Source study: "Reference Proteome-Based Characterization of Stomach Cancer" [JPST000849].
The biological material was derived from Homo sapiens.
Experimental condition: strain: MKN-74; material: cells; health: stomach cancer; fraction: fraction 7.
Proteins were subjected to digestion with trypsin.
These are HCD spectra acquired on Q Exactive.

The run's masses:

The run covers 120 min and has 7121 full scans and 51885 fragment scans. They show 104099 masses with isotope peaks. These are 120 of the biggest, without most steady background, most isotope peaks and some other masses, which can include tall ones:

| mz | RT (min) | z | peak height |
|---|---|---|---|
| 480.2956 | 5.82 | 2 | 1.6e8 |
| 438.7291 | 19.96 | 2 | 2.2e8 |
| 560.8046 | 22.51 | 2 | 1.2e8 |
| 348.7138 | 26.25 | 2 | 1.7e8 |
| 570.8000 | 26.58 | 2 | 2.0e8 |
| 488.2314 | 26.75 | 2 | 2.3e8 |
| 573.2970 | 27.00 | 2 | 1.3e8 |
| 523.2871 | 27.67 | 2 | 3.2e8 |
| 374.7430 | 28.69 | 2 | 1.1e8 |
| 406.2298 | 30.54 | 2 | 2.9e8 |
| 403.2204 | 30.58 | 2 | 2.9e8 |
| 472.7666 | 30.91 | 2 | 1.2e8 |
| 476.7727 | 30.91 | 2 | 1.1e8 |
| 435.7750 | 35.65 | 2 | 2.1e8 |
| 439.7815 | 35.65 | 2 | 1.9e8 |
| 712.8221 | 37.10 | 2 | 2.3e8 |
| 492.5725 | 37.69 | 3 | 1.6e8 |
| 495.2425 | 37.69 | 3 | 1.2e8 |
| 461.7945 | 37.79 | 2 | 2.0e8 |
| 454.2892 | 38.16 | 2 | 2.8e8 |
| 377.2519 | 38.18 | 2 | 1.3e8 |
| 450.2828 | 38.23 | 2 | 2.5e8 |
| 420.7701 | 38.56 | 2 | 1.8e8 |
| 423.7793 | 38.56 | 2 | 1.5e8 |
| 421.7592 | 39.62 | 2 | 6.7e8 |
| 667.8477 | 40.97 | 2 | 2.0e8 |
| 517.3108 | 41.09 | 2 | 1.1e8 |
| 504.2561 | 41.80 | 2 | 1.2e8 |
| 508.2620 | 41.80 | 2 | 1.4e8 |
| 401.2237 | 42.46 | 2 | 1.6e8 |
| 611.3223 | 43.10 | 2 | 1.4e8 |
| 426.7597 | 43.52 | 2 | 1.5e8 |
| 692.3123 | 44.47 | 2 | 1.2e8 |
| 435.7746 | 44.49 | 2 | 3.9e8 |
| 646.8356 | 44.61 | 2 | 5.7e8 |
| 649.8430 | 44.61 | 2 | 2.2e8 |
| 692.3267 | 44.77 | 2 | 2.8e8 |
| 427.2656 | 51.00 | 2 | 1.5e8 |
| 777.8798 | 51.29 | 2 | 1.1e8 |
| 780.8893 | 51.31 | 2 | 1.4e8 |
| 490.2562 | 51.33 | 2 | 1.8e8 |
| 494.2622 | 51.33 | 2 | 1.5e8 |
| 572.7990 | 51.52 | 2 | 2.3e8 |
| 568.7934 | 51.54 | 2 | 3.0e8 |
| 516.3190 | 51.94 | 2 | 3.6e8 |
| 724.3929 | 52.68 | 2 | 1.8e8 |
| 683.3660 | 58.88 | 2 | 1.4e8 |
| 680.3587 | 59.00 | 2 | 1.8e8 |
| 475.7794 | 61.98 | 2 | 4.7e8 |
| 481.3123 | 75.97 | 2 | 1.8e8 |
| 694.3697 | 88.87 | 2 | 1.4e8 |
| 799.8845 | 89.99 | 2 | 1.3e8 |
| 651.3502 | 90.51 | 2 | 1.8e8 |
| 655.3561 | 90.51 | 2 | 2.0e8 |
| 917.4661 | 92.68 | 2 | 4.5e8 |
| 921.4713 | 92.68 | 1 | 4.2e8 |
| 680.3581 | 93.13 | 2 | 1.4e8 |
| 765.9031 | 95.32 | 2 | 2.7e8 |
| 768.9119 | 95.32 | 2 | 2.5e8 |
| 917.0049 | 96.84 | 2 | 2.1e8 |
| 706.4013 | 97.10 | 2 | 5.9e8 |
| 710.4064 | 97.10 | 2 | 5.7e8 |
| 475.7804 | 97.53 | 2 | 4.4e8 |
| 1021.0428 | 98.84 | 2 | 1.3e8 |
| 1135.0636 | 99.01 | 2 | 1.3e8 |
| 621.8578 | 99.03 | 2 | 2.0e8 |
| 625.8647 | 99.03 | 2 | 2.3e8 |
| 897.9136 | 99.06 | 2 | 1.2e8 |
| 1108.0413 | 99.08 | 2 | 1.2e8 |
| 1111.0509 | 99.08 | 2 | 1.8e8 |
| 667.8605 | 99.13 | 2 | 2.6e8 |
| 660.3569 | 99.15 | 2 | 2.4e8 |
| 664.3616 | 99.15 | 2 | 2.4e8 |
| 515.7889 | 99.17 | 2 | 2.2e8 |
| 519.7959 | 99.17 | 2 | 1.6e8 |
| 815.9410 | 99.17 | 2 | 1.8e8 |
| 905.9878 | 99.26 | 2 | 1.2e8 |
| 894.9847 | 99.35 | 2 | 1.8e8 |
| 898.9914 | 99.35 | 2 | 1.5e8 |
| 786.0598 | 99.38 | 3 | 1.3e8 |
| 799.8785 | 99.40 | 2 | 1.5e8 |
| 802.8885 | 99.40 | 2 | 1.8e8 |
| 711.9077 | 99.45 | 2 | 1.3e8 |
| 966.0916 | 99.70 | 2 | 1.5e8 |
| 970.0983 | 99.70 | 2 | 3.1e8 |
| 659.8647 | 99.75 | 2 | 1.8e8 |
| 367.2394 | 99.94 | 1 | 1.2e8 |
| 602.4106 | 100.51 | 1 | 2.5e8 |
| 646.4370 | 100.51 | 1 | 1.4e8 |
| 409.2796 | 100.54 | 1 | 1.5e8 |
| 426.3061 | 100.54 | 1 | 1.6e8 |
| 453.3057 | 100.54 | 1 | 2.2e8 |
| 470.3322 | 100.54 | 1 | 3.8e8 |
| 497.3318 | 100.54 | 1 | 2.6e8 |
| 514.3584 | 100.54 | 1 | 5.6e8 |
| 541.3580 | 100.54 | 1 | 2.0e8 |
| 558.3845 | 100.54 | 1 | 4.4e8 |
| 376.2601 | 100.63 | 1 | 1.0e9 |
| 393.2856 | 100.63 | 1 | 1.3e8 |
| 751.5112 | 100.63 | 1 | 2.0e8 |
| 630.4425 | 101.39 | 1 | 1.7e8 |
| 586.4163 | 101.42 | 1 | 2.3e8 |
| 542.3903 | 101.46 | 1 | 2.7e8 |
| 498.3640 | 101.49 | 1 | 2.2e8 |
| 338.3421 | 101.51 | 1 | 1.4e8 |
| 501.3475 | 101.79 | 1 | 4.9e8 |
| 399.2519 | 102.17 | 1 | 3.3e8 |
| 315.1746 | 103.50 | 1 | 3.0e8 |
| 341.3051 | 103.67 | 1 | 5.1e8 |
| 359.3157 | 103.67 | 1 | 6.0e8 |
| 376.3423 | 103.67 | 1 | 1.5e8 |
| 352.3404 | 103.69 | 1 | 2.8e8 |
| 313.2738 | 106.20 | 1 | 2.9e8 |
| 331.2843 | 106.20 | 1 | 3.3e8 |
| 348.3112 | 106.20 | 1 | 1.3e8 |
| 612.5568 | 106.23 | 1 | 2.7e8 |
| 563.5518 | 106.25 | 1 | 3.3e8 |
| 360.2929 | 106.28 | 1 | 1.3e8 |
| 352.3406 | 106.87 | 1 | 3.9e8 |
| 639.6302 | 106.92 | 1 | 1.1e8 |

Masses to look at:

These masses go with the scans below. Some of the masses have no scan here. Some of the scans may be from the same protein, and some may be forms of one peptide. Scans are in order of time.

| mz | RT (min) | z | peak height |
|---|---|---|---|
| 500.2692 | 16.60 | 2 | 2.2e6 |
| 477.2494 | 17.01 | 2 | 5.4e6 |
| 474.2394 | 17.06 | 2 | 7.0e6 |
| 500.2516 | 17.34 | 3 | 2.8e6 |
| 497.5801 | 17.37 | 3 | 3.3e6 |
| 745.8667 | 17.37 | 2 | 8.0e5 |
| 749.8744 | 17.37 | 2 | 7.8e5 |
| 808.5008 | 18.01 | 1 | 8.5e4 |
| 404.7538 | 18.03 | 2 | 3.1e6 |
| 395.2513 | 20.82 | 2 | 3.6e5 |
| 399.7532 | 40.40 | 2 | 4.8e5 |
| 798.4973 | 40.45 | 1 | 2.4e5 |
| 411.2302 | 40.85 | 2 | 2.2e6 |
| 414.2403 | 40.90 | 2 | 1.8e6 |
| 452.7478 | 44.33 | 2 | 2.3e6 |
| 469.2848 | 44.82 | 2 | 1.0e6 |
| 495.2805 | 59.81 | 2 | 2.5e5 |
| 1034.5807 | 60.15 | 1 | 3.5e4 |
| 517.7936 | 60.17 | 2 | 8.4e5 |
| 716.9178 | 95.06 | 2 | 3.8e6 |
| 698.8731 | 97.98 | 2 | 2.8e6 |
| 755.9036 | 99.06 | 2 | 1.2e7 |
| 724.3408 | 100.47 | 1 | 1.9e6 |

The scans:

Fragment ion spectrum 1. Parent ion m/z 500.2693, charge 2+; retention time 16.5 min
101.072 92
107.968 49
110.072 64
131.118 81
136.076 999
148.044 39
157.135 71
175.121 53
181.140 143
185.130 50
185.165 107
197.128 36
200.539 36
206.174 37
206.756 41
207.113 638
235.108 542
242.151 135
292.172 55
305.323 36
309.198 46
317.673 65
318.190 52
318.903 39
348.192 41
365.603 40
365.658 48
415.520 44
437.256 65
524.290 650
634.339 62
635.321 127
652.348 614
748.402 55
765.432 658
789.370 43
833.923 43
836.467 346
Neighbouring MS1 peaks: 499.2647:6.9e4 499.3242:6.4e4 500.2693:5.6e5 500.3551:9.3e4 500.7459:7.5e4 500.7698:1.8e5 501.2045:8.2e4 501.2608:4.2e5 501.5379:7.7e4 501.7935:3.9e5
Best match: YALQSQQR(+6) [99%]
Source protein: 3-ketoacyl-CoA thiolase, mitochondrial (ACAA2, P42765)
Peak assignments: 136.08 -> immonium Y; 765.43 -> y6; 524.29 -> y4; 207.11 -> a2; 652.35 -> y5; 235.11 -> b2; 836.47 -> y7; 181.14 -> y1; 242.15 -> LQ internal; 635.32 -> y5-NH3; 101.07 -> immonium Q; 157.14 -> AL-CO internal; 317.67 -> y5-H2O 2+; 437.26 -> y3; 634.34 -> y5-H2O; 292.17 -> y2-NH3; 748.40 -> y6-NH3; 185.13 -> AL internal; 309.20 -> y2; 348.19 -> b3

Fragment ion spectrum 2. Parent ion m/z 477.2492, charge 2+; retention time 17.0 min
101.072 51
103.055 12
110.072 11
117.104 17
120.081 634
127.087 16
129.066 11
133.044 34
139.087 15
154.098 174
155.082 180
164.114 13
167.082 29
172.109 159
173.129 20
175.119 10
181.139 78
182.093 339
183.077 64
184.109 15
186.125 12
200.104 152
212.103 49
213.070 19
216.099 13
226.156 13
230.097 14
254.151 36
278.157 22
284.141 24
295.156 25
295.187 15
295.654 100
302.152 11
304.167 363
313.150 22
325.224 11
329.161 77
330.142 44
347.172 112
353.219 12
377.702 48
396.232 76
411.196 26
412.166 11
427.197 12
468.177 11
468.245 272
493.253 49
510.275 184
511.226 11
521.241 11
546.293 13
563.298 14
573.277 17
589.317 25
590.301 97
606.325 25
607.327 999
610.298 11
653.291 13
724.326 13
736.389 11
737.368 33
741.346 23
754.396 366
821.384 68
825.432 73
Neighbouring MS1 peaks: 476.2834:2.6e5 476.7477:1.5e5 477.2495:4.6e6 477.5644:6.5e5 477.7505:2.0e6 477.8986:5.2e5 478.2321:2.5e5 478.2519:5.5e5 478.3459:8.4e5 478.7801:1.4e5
Best match: QAFPNTNR(+6) [99%]
Source protein: Elongation factor 1-gamma (EEF1G, P26641)
Peak assignments: 607.33 -> y5; 120.08 -> immonium F; 754.40 -> y6; 304.17 -> y5 2+; 182.09 -> b2-H2O; 468.25 -> parent-H2O 2+; 510.28 -> y4; 172.11 -> a2; 200.10 -> b2; 347.17 -> b3; 295.65 -> y5-NH3 2+; 590.30 -> y5-NH3; 181.14 -> y1; 329.16 -> b3-H2O; 396.23 -> y3; 825.43 -> y7; 183.08 -> b2-NH3; 101.07 -> a1; 212.10 -> PN internal; 377.70 -> y6 2+; 330.14 -> b3-NH3; 737.37 -> y6-NH3; 589.32 -> y5-H2O; 313.15 -> PNT internal; 278.16 -> y2-NH3; 184.11 -> PN-CO internal; 216.10 -> NT internal; 164.11 -> y1-NH3; 427.20 -> b4-NH3; 736.39 -> y6-H2O

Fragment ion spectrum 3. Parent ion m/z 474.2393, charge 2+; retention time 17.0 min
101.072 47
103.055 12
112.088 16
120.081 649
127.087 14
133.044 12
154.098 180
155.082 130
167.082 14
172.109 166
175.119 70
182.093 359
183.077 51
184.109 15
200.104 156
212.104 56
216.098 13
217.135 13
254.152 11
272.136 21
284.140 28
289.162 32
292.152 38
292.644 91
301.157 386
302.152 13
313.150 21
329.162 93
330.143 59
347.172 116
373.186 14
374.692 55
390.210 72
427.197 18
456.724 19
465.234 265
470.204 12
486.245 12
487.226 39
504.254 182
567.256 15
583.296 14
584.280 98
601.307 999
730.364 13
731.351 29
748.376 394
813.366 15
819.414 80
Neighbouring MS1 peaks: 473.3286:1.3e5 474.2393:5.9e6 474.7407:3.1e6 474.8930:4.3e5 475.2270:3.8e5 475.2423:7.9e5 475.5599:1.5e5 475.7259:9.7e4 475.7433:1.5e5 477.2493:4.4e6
Against scan 2, the neutral mass is about 6.02 Da lighter. Shared peaks include that scan's b2 and b3. Shifted by that mass, divided by the ion's charge: scan 2's y1 to 175.12, y3 to 390.21, y4 to 504.25, y5 to 601.31, y5 2+ to 301.16.
Best match: QAFPNTNR [99%]
Source protein: Elongation factor 1-gamma (EEF1G, P26641)
Peak assignments: 601.31 -> y5; 120.08 -> immonium F; 748.38 -> y6; 301.16 -> y5 2+; 182.09 -> b2-H2O; 465.23 -> parent-H2O 2+; 504.25 -> y4; 172.11 -> a2; 200.10 -> b2; 347.17 -> b3; 584.28 -> y5-NH3; 329.16 -> b3-H2O; 292.64 -> y5-NH3 2+; 819.41 -> y7; 390.21 -> y3; 175.12 -> y1; 330.14 -> b3-NH3; 212.10 -> PN internal; 374.69 -> y6 2+; 183.08 -> b2-NH3; 101.07 -> a1; 487.23 -> y4-NH3; 292.15 -> y5-H2O 2+; 289.16 -> y2; 731.35 -> y6-NH3; 313.15 -> PNT internal; 272.14 -> y2-NH3; 427.20 -> b4-NH3; 112.09 -> immonium R-NH3; 184.11 -> PN-CO internal; 583.30 -> y5-H2O; 373.19 -> y3-NH3; 216.10 -> NT internal; 730.36 -> y6-H2O; 486.25 -> y4-H2O

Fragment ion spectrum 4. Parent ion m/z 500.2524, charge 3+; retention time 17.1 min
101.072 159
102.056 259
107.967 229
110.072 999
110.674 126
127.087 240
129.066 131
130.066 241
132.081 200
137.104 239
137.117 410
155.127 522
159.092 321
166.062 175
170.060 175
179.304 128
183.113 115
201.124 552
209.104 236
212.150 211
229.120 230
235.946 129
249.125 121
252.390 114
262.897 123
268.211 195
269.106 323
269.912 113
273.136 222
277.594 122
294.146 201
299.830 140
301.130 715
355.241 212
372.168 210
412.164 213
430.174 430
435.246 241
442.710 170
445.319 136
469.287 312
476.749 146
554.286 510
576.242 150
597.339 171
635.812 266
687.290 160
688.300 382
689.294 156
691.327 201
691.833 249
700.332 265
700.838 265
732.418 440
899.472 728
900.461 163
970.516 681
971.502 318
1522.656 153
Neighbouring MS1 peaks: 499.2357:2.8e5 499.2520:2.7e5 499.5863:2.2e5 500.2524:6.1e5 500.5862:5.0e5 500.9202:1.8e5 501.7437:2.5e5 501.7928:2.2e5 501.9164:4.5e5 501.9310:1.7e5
Best match: VEYHAGGSTQNSIK(+8) [99%]
Source protein: Adenosine kinase (ADK, P55263)
Peak assignments: 110.07 -> immonium H; 899.47 -> y9; 970.52 -> y10; 201.12 -> a2; 155.13 -> y1; 554.29 -> y11 2+; 430.17 -> EYH internal; 137.12 -> y1-H2O; 469.29 -> y4; 635.81 -> y12 2+; 700.33 -> y13 2+; 700.84 -> y13 2+ isotope; 102.06 -> immonium E; 691.83 -> y13-NH3 2+; 229.12 -> b2; 412.16 -> EYH-H2O internal; 355.24 -> y3; 372.17 -> YHA internal; 691.33 -> y13-H2O 2+; 268.21 -> y2; 597.34 -> y5; 101.07 -> immonium Q; 476.75 -> y10-H2O 2+

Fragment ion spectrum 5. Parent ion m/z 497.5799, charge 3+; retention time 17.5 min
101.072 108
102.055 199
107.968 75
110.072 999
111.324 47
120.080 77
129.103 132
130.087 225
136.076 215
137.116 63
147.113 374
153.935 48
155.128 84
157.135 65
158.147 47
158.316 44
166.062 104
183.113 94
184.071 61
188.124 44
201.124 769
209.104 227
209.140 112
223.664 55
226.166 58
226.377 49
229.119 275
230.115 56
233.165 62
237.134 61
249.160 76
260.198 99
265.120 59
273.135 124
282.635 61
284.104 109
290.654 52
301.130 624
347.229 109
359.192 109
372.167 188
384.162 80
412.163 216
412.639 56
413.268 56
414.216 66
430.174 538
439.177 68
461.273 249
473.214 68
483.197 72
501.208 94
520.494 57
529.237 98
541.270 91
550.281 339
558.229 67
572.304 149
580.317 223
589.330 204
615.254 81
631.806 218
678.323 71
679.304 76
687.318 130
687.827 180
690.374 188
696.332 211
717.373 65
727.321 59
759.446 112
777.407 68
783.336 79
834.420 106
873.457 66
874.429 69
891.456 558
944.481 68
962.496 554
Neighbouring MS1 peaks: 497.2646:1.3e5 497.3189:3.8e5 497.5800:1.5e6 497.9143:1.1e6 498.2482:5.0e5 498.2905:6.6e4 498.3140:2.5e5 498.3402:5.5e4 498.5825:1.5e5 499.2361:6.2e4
Against scan 4, this peptide measures about 8.02 Da lighter. Shared peaks include that scan's b2. Shifted by that mass: scan 4's y1 to 147.11, y2 to 260.20, y3 to 347.23, y4 to 461.27, y5 to 589.33.
Best match: VEYHAGGSTQNSIK [99%]
Source protein: Adenosine kinase (ADK, P55263)
Peak assignments: 110.07 -> immonium H; 201.12 -> a2; 301.13 -> YH internal; 891.46 -> y9; 962.50 -> y10; 430.17 -> EYH internal; 147.11 -> y1; 550.28 -> y11 2+; 229.12 -> b2; 461.27 -> y4; 209.10 -> HA internal; 130.09 -> y1-NH3; 631.81 -> y12 2+; 412.16 -> EYH-H2O internal; 136.08 -> immonium Y; 696.33 -> y13 2+; 589.33 -> y5; 102.06 -> immonium E; 372.17 -> YHA internal; 690.37 -> y6; 687.83 -> y13-NH3 2+; 572.30 -> y5-NH3; 129.10 -> y1-H2O; 687.32 -> y13-H2O 2+; 273.14 -> YH-CO internal; 347.23 -> y3; 101.07 -> immonium Q; 834.42 -> y8; 260.20 -> y2; 529.24 -> b4; 501.21 -> EYHA internal; 541.27 -> y11-H2O 2+; 783.34 -> b8-H2O; 874.43 -> y9-NH3; 777.41 -> y7; 944.48 -> y10-H2O; 873.46 -> y9-H2O; 265.12 -> b4 2+; 230.12 -> TQ internal

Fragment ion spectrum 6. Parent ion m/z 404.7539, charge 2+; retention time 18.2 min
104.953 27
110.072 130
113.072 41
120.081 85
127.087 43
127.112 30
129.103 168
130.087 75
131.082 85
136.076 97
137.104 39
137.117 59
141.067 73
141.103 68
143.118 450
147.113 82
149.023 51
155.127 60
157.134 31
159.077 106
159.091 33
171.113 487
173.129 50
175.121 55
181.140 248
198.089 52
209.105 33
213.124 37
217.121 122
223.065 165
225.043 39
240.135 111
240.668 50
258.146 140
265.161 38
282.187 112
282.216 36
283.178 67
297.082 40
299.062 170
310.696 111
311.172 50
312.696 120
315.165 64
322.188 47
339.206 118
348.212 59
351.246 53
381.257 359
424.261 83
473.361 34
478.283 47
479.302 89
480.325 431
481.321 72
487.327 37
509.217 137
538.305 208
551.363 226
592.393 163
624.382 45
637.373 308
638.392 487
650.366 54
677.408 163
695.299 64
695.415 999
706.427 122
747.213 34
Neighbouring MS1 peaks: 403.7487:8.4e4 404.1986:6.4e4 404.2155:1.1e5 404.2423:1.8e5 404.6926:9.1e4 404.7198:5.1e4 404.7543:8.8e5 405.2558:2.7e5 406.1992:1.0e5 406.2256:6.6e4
Best match: LGSAVVTR(+6) [99%]
Source protein: Delta-1-pyrroline-5-carboxylate synthase (ALDH18A1, P54886)
Peak assignments: 695.42 -> y7; 638.39 -> y6; 171.11 -> b2; 143.12 -> a2; 480.33 -> y4; 381.26 -> y3; 181.14 -> y1; 551.36 -> y5; 677.41 -> y7-H2O; 258.15 -> b3; 339.21 -> y7-H2O 2+; 282.19 -> y2; 240.14 -> b3-H2O; 310.70 -> y6-H2O 2+; 159.08 -> SA internal; 131.08 -> SA-CO internal; 141.07 -> SA-H2O internal; 315.17 -> GSAV internal; 348.21 -> y7 2+; 240.67 -> y4 2+; 311.17 -> b4-H2O; 265.16 -> y2-NH3

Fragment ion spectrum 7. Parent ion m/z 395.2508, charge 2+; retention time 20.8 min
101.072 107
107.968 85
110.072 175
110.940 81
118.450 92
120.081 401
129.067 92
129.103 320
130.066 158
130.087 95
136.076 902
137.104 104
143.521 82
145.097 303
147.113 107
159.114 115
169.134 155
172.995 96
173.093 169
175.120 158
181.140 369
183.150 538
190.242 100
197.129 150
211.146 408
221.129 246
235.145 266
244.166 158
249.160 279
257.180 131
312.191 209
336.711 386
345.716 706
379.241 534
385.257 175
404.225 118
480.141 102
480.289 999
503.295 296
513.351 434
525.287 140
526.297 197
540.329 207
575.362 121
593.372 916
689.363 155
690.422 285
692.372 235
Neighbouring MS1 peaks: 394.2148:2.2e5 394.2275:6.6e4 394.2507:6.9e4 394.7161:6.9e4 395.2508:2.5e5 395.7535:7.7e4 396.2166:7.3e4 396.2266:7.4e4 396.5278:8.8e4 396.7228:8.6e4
Best match: VPLTPTR(+6) [99%]
Source protein: Tensin-3 (TNS3, Q68CZ2)
Peak assignments: 480.29 -> y4; 593.37 -> y5; 345.72 -> y6 2+; 379.24 -> y3; 336.71 -> y6-H2O 2+; 181.14 -> y1; 690.42 -> y6; 312.19 -> PLT internal; 169.13 -> a2; 197.13 -> b2; 575.36 -> y5-H2O

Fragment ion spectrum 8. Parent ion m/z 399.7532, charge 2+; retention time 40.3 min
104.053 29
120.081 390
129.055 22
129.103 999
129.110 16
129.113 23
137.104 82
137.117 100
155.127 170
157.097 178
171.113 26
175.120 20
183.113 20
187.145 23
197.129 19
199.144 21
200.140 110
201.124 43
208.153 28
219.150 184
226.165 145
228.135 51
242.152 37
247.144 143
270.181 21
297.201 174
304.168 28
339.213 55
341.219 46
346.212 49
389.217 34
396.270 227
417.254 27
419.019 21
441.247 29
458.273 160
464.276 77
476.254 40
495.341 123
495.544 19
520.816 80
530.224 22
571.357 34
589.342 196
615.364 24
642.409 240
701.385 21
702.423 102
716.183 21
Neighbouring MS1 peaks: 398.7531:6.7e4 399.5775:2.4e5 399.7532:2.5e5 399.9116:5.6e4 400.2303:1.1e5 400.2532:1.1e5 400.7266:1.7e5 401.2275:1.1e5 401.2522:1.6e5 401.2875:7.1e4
Best match: GVFVVAAK(+8) [99%]
Source protein: 3-ketoacyl-CoA thiolase, mitochondrial (ACAA2, P42765)
Peak assignments: 129.10 -> a2; 120.08 -> immonium F; 642.41 -> y6; 396.27 -> y4; 219.15 -> VF-CO internal; 157.10 -> b2; 297.20 -> y3; 155.13 -> y1; 226.17 -> y2; 247.14 -> VF internal; 495.34 -> y5; 137.12 -> y1-H2O; 346.21 -> VFV internal; 341.22 -> VVAA internal; 242.15 -> VAA internal; 208.15 -> y2-H2O; 304.17 -> b3; 417.25 -> FVVA internal; 171.11 -> VA internal; 199.14 -> VV internal; 270.18 -> VVA internal

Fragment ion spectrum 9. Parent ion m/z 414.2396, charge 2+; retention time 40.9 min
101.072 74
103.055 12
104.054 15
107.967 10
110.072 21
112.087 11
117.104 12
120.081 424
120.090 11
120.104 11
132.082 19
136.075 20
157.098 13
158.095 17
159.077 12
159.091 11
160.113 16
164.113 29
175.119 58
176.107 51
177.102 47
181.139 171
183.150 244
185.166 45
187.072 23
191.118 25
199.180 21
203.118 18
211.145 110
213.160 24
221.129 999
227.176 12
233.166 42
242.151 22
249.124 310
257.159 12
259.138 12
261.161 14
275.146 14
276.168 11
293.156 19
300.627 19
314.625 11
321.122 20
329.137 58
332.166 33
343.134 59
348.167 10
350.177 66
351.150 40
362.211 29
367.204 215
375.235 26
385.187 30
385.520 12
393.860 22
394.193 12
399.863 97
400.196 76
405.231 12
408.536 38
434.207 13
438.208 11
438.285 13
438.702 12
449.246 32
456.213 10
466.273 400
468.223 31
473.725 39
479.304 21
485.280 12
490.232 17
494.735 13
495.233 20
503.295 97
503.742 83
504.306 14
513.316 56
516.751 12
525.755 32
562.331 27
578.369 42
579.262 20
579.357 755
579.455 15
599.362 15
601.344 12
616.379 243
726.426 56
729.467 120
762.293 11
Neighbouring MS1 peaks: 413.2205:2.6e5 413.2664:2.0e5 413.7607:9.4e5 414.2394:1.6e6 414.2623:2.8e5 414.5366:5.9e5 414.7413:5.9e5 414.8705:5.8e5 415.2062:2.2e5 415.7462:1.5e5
Best match: TFLVGER(+6) [99%]
Source protein: Elongation factor 1-gamma (EEF1G, P26641)
Peak assignments: 221.13 -> a2; 579.36 -> y5; 120.08 -> immonium F; 466.27 -> y4; 249.12 -> b2; 367.20 -> y3; 181.14 -> y1; 350.18 -> y3-NH3; 726.43 -> y6; 185.17 -> LV-CO internal; 233.17 -> FL-CO internal; 449.25 -> y4-NH3; 164.11 -> y1-NH3; 362.21 -> b3; 562.33 -> y5-NH3; 213.16 -> LV internal; 187.07 -> GE internal; 293.16 -> y2-NH3; 261.16 -> FL internal; 157.10 -> VG internal; 159.08 -> GE-CO internal; 405.23 -> parent-H2O 2+

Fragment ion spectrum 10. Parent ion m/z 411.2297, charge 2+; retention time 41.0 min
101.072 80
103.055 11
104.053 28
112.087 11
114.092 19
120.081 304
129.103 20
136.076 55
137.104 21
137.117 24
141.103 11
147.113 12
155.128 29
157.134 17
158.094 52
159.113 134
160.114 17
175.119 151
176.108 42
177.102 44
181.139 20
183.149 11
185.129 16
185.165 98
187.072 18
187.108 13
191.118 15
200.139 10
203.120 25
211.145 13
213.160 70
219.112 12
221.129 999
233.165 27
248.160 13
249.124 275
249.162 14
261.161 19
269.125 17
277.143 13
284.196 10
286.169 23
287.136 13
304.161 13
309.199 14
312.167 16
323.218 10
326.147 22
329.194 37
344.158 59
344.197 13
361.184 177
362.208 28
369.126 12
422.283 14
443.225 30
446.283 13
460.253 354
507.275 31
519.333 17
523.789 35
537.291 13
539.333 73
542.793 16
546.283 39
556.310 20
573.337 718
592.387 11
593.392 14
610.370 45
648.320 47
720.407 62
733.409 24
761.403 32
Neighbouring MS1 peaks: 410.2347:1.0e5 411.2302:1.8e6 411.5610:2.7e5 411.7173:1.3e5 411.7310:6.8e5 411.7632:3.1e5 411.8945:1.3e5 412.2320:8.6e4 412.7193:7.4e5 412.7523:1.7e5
Relative to scan 9, the neutral mass is about 6.02 Da lighter. Shared peaks include that scan's b2 and b3. Moved by the same mass: scan 9's y1 to 175.12, y3 to 361.18, y4 to 460.25, y5 to 573.34, y6 to 720.41.
Best match: TFLVGER [99%]
Source protein: Elongation factor 1-gamma (EEF1G, P26641)
Peak assignments: 221.13 -> a2; 573.34 -> y5; 460.25 -> y4; 120.08 -> immonium F; 249.12 -> b2; 361.18 -> y3; 175.12 -> y1; 185.17 -> LV-CO internal; 213.16 -> LV internal; 720.41 -> y6; 344.16 -> y3-NH3; 158.09 -> y1-NH3; 443.23 -> y4-NH3; 362.21 -> b3; 233.17 -> FL-CO internal; 556.31 -> y5-NH3; 261.16 -> FL internal; 187.07 -> GE internal; 304.16 -> y2; 287.14 -> y2-NH3; 344.20 -> b3-H2O; 112.09 -> immonium R-NH3

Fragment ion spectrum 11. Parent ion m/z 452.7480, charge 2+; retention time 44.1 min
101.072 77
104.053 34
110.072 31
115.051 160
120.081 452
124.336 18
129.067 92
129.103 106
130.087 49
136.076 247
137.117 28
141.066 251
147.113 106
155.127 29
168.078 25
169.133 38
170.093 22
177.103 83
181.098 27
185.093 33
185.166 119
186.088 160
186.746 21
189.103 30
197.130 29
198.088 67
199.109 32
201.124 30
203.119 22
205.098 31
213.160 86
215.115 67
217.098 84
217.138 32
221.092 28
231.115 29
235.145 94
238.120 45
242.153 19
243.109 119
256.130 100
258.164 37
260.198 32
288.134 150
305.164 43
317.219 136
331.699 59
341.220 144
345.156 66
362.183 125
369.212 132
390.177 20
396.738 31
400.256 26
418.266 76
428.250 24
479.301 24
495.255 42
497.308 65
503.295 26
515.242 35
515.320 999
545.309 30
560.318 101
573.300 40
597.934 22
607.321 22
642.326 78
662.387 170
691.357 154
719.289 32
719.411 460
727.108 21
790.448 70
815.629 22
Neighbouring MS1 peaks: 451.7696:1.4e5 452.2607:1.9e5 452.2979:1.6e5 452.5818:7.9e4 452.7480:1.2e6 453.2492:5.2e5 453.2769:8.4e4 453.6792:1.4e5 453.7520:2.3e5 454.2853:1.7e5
Best match: GGAGFPTGLK [99%]
Source protein: NADH dehydrogenase [ubiquinone] flavoprotein 1, mitochondrial (NDUFV1, P49821)
Peak assignments: 515.32 -> y5; 719.41 -> y7; 120.08 -> immonium F; 662.39 -> y6; 115.05 -> b2; 186.09 -> b3; 317.22 -> y3; 369.21 -> PTGL internal; 362.18 -> a5; 243.11 -> b4; 129.10 -> y1-H2O; 147.11 -> y1; 256.13 -> PTG internal; 129.07 -> GA internal; 177.10 -> GF-CO internal; 101.07 -> GA-CO internal; 418.27 -> y4; 790.45 -> y8; 215.12 -> a4; 497.31 -> y5-H2O; 331.70 -> y6 2+; 130.09 -> y1-NH3; 238.12 -> PTG-H2O internal; 258.16 -> y5 2+; 260.20 -> y2; 199.11 -> PT internal; 205.10 -> GF internal; 181.10 -> PT-H2O internal; 400.26 -> y4-H2O; 168.08 -> b3-H2O; 390.18 -> b5

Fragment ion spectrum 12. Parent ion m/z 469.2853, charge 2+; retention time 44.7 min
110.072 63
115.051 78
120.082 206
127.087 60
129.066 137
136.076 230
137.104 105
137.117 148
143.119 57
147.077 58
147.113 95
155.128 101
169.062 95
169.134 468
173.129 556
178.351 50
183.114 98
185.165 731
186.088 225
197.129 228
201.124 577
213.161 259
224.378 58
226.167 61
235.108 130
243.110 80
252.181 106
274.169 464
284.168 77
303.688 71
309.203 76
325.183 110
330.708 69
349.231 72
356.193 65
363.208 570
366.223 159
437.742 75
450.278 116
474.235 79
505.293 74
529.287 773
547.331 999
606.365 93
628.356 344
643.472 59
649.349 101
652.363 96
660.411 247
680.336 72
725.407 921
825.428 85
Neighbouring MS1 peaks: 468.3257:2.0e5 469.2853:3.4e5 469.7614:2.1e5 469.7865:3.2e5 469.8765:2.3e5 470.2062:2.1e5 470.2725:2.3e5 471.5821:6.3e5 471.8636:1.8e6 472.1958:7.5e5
Best match: VLPVYGGPK(+8) [99%]
Source protein: SR-related and CTD-associated factor 8 (SCAF8, Q9UPN6)
Peak assignments: 725.41 -> y7; 529.29 -> y5; 185.17 -> a2; 363.21 -> y7 2+; 628.36 -> y6; 213.16 -> b2; 136.08 -> immonium Y; 366.22 -> y4; 137.12 -> y1-H2O; 252.18 -> y2; 155.13 -> y1; 474.24 -> PVYGG internal; 309.20 -> y3

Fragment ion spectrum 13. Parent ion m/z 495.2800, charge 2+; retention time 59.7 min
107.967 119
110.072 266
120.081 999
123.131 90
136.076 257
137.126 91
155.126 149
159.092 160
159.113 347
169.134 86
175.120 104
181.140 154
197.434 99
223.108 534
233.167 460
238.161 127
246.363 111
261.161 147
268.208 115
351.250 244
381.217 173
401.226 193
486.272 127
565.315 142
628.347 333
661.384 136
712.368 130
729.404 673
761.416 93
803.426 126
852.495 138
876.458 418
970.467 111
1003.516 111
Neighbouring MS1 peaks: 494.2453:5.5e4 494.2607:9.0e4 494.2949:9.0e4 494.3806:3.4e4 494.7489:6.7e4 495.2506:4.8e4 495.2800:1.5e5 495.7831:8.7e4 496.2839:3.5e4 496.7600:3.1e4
Best match: IFTNLYGR(+6) [99%]
Source protein: NADH dehydrogenase [ubiquinone] flavoprotein 1, mitochondrial (NDUFV1, P49821)
Peak assignments: 120.08 -> immonium F; 729.40 -> y6; 233.17 -> a2; 876.46 -> y7; 628.35 -> y5; 136.08 -> immonium Y; 401.23 -> y3; 181.14 -> y1; 261.16 -> b2; 712.37 -> y6-NH3; 238.16 -> y2; 486.27 -> parent-H2O 2+

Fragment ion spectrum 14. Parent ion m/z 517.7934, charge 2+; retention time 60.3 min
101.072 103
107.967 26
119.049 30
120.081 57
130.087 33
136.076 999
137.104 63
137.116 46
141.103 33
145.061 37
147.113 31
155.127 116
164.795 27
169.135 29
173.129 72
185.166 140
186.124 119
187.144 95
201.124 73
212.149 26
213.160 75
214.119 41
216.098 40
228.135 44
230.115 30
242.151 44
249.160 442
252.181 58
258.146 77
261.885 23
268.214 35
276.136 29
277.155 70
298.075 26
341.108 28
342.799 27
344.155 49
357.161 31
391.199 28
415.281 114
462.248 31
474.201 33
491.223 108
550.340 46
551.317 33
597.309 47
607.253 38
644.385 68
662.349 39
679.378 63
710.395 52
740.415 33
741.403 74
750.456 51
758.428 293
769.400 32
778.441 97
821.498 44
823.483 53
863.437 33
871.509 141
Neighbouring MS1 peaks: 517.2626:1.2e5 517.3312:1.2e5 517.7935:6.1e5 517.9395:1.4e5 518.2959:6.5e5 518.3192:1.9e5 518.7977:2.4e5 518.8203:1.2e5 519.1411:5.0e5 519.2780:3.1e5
Best match: YLNTQFIK(+8) [99%]
Source protein: Cullin-2 (CUL2, Q13617)
Peak assignments: 136.08 -> immonium Y; 249.16 -> a2; 758.43 -> y6; 871.51 -> y7; 155.13 -> y1; 415.28 -> y3; 491.22 -> NTQF internal; 101.07 -> immonium Q; 741.40 -> y6-NH3; 277.16 -> b2; 644.39 -> y5; 120.08 -> immonium F; 344.16 -> NTQ internal; 137.12 -> y1-H2O; 228.14 -> LN internal; 216.10 -> NT internal; 268.21 -> y2; 740.42 -> y6-H2O; 863.44 -> b7-NH3; 230.12 -> TQ internal; 276.14 -> QF internal; 391.20 -> b3

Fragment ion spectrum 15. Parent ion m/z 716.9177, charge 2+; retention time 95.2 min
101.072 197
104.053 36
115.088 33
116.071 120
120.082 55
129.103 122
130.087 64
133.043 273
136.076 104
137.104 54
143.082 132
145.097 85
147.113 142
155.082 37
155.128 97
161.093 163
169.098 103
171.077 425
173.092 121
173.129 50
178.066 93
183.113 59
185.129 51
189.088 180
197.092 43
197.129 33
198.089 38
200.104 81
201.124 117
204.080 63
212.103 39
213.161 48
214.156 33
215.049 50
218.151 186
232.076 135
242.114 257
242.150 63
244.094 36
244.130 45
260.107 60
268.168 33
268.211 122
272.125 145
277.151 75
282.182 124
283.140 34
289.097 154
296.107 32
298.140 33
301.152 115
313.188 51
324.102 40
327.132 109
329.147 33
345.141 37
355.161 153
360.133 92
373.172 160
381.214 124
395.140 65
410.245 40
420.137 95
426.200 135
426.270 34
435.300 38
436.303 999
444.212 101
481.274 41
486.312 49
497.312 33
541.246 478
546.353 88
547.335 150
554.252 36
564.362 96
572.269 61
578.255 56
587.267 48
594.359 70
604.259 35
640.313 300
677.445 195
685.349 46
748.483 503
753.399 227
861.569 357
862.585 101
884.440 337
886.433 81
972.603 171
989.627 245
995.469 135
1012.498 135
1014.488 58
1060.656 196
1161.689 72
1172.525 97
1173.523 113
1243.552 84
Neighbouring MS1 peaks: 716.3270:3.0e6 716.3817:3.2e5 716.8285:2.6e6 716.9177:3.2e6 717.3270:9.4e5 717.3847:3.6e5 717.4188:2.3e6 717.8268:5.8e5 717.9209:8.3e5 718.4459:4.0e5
Best match: GDVTAQIALQPALK(+8) [99%]
Source protein: Superoxide dismutase [Mn], mitochondrial (SOD2, P04179)
Peak assignments: 436.30 -> y4; 748.48 -> y7; 861.57 -> y8; 989.63 -> y9; 101.07 -> immonium Q; 1060.66 -> y10; 677.45 -> y6; 972.60 -> y9-NH3; 373.17 -> b4; 355.16 -> b4-H2O; 547.34 -> y5-NH3; 272.13 -> b3; 426.20 -> b5-H2O; 282.18 -> PAL internal; 268.21 -> y2; 301.15 -> TAQ internal; 444.21 -> b5; 155.13 -> y1; 564.36 -> y5; 572.27 -> b6; 313.19 -> AQI internal; 685.35 -> b7; 244.13 -> a3; 426.27 -> QIAL internal; 283.14 -> TAQ-H2O internal

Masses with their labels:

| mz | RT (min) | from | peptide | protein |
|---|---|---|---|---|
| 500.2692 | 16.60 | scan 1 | YALQSQQR(+6) | ACAA2 |
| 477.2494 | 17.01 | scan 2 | QAFPNTNR(+6) | EEF1G |
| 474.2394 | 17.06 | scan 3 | QAFPNTNR | EEF1G |
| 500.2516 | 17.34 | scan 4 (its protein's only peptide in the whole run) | VEYHAGGSTQNSIK(+8) | ADK (rests on one peptide) |
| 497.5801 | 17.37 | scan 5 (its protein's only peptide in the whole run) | VEYHAGGSTQNSIK | ADK (rests on one peptide) |
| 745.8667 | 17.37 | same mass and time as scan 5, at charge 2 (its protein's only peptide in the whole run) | VEYHAGGSTQNSIK | ADK (rests on one peptide) |
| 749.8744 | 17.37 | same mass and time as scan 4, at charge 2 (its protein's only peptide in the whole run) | VEYHAGGSTQNSIK(+8) | ADK (rests on one peptide) |
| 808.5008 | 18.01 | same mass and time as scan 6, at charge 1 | LGSAVVTR(+6) | ALDH18A1 |
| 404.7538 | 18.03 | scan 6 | LGSAVVTR(+6) | ALDH18A1 |
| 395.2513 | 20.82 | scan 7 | VPLTPTR(+6) | TNS3 |
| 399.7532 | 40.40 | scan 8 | GVFVVAAK(+8) | ACAA2 |
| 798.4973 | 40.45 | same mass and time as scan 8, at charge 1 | GVFVVAAK(+8) | ACAA2 |
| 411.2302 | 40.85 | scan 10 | TFLVGER | EEF1G |
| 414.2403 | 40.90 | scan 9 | TFLVGER(+6) | EEF1G |
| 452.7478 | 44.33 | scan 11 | GGAGFPTGLK | NDUFV1 |
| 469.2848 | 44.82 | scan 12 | VLPVYGGPK(+8) | SCAF8 |
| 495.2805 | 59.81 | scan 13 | IFTNLYGR(+6) | NDUFV1 |
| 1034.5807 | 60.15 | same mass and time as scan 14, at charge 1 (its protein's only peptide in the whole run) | YLNTQFIK(+8) | CUL2 (rests on one peptide) |
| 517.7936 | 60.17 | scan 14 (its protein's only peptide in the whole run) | YLNTQFIK(+8) | CUL2 (rests on one peptide) |
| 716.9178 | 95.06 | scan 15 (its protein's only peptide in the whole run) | GDVTAQIALQPALK(+8) | SOD2 (rests on one peptide) |
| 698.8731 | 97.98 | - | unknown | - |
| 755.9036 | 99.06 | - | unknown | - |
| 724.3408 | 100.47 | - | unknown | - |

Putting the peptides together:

- Scans 1 and 8: 2 peptides of 3-ketoacyl-CoA thiolase, mitochondrial (ACAA2, P42765). These scans cover residues 6-13 and 182-189 of its 397 residues.
- Scans 2, 3, 9 and 10: 2 peptides of Elongation factor 1-gamma (EEF1G, P26641). These scans cover residues 150-156 and 182-189 of its 437 residues.
- Scans 11 and 13: 2 peptides of NADH dehydrogenase [ubiquinone] flavoprotein 1, mitochondrial (NDUFV1, P49821). These scans cover residues 41-48 and 89-98 of its 464 residues.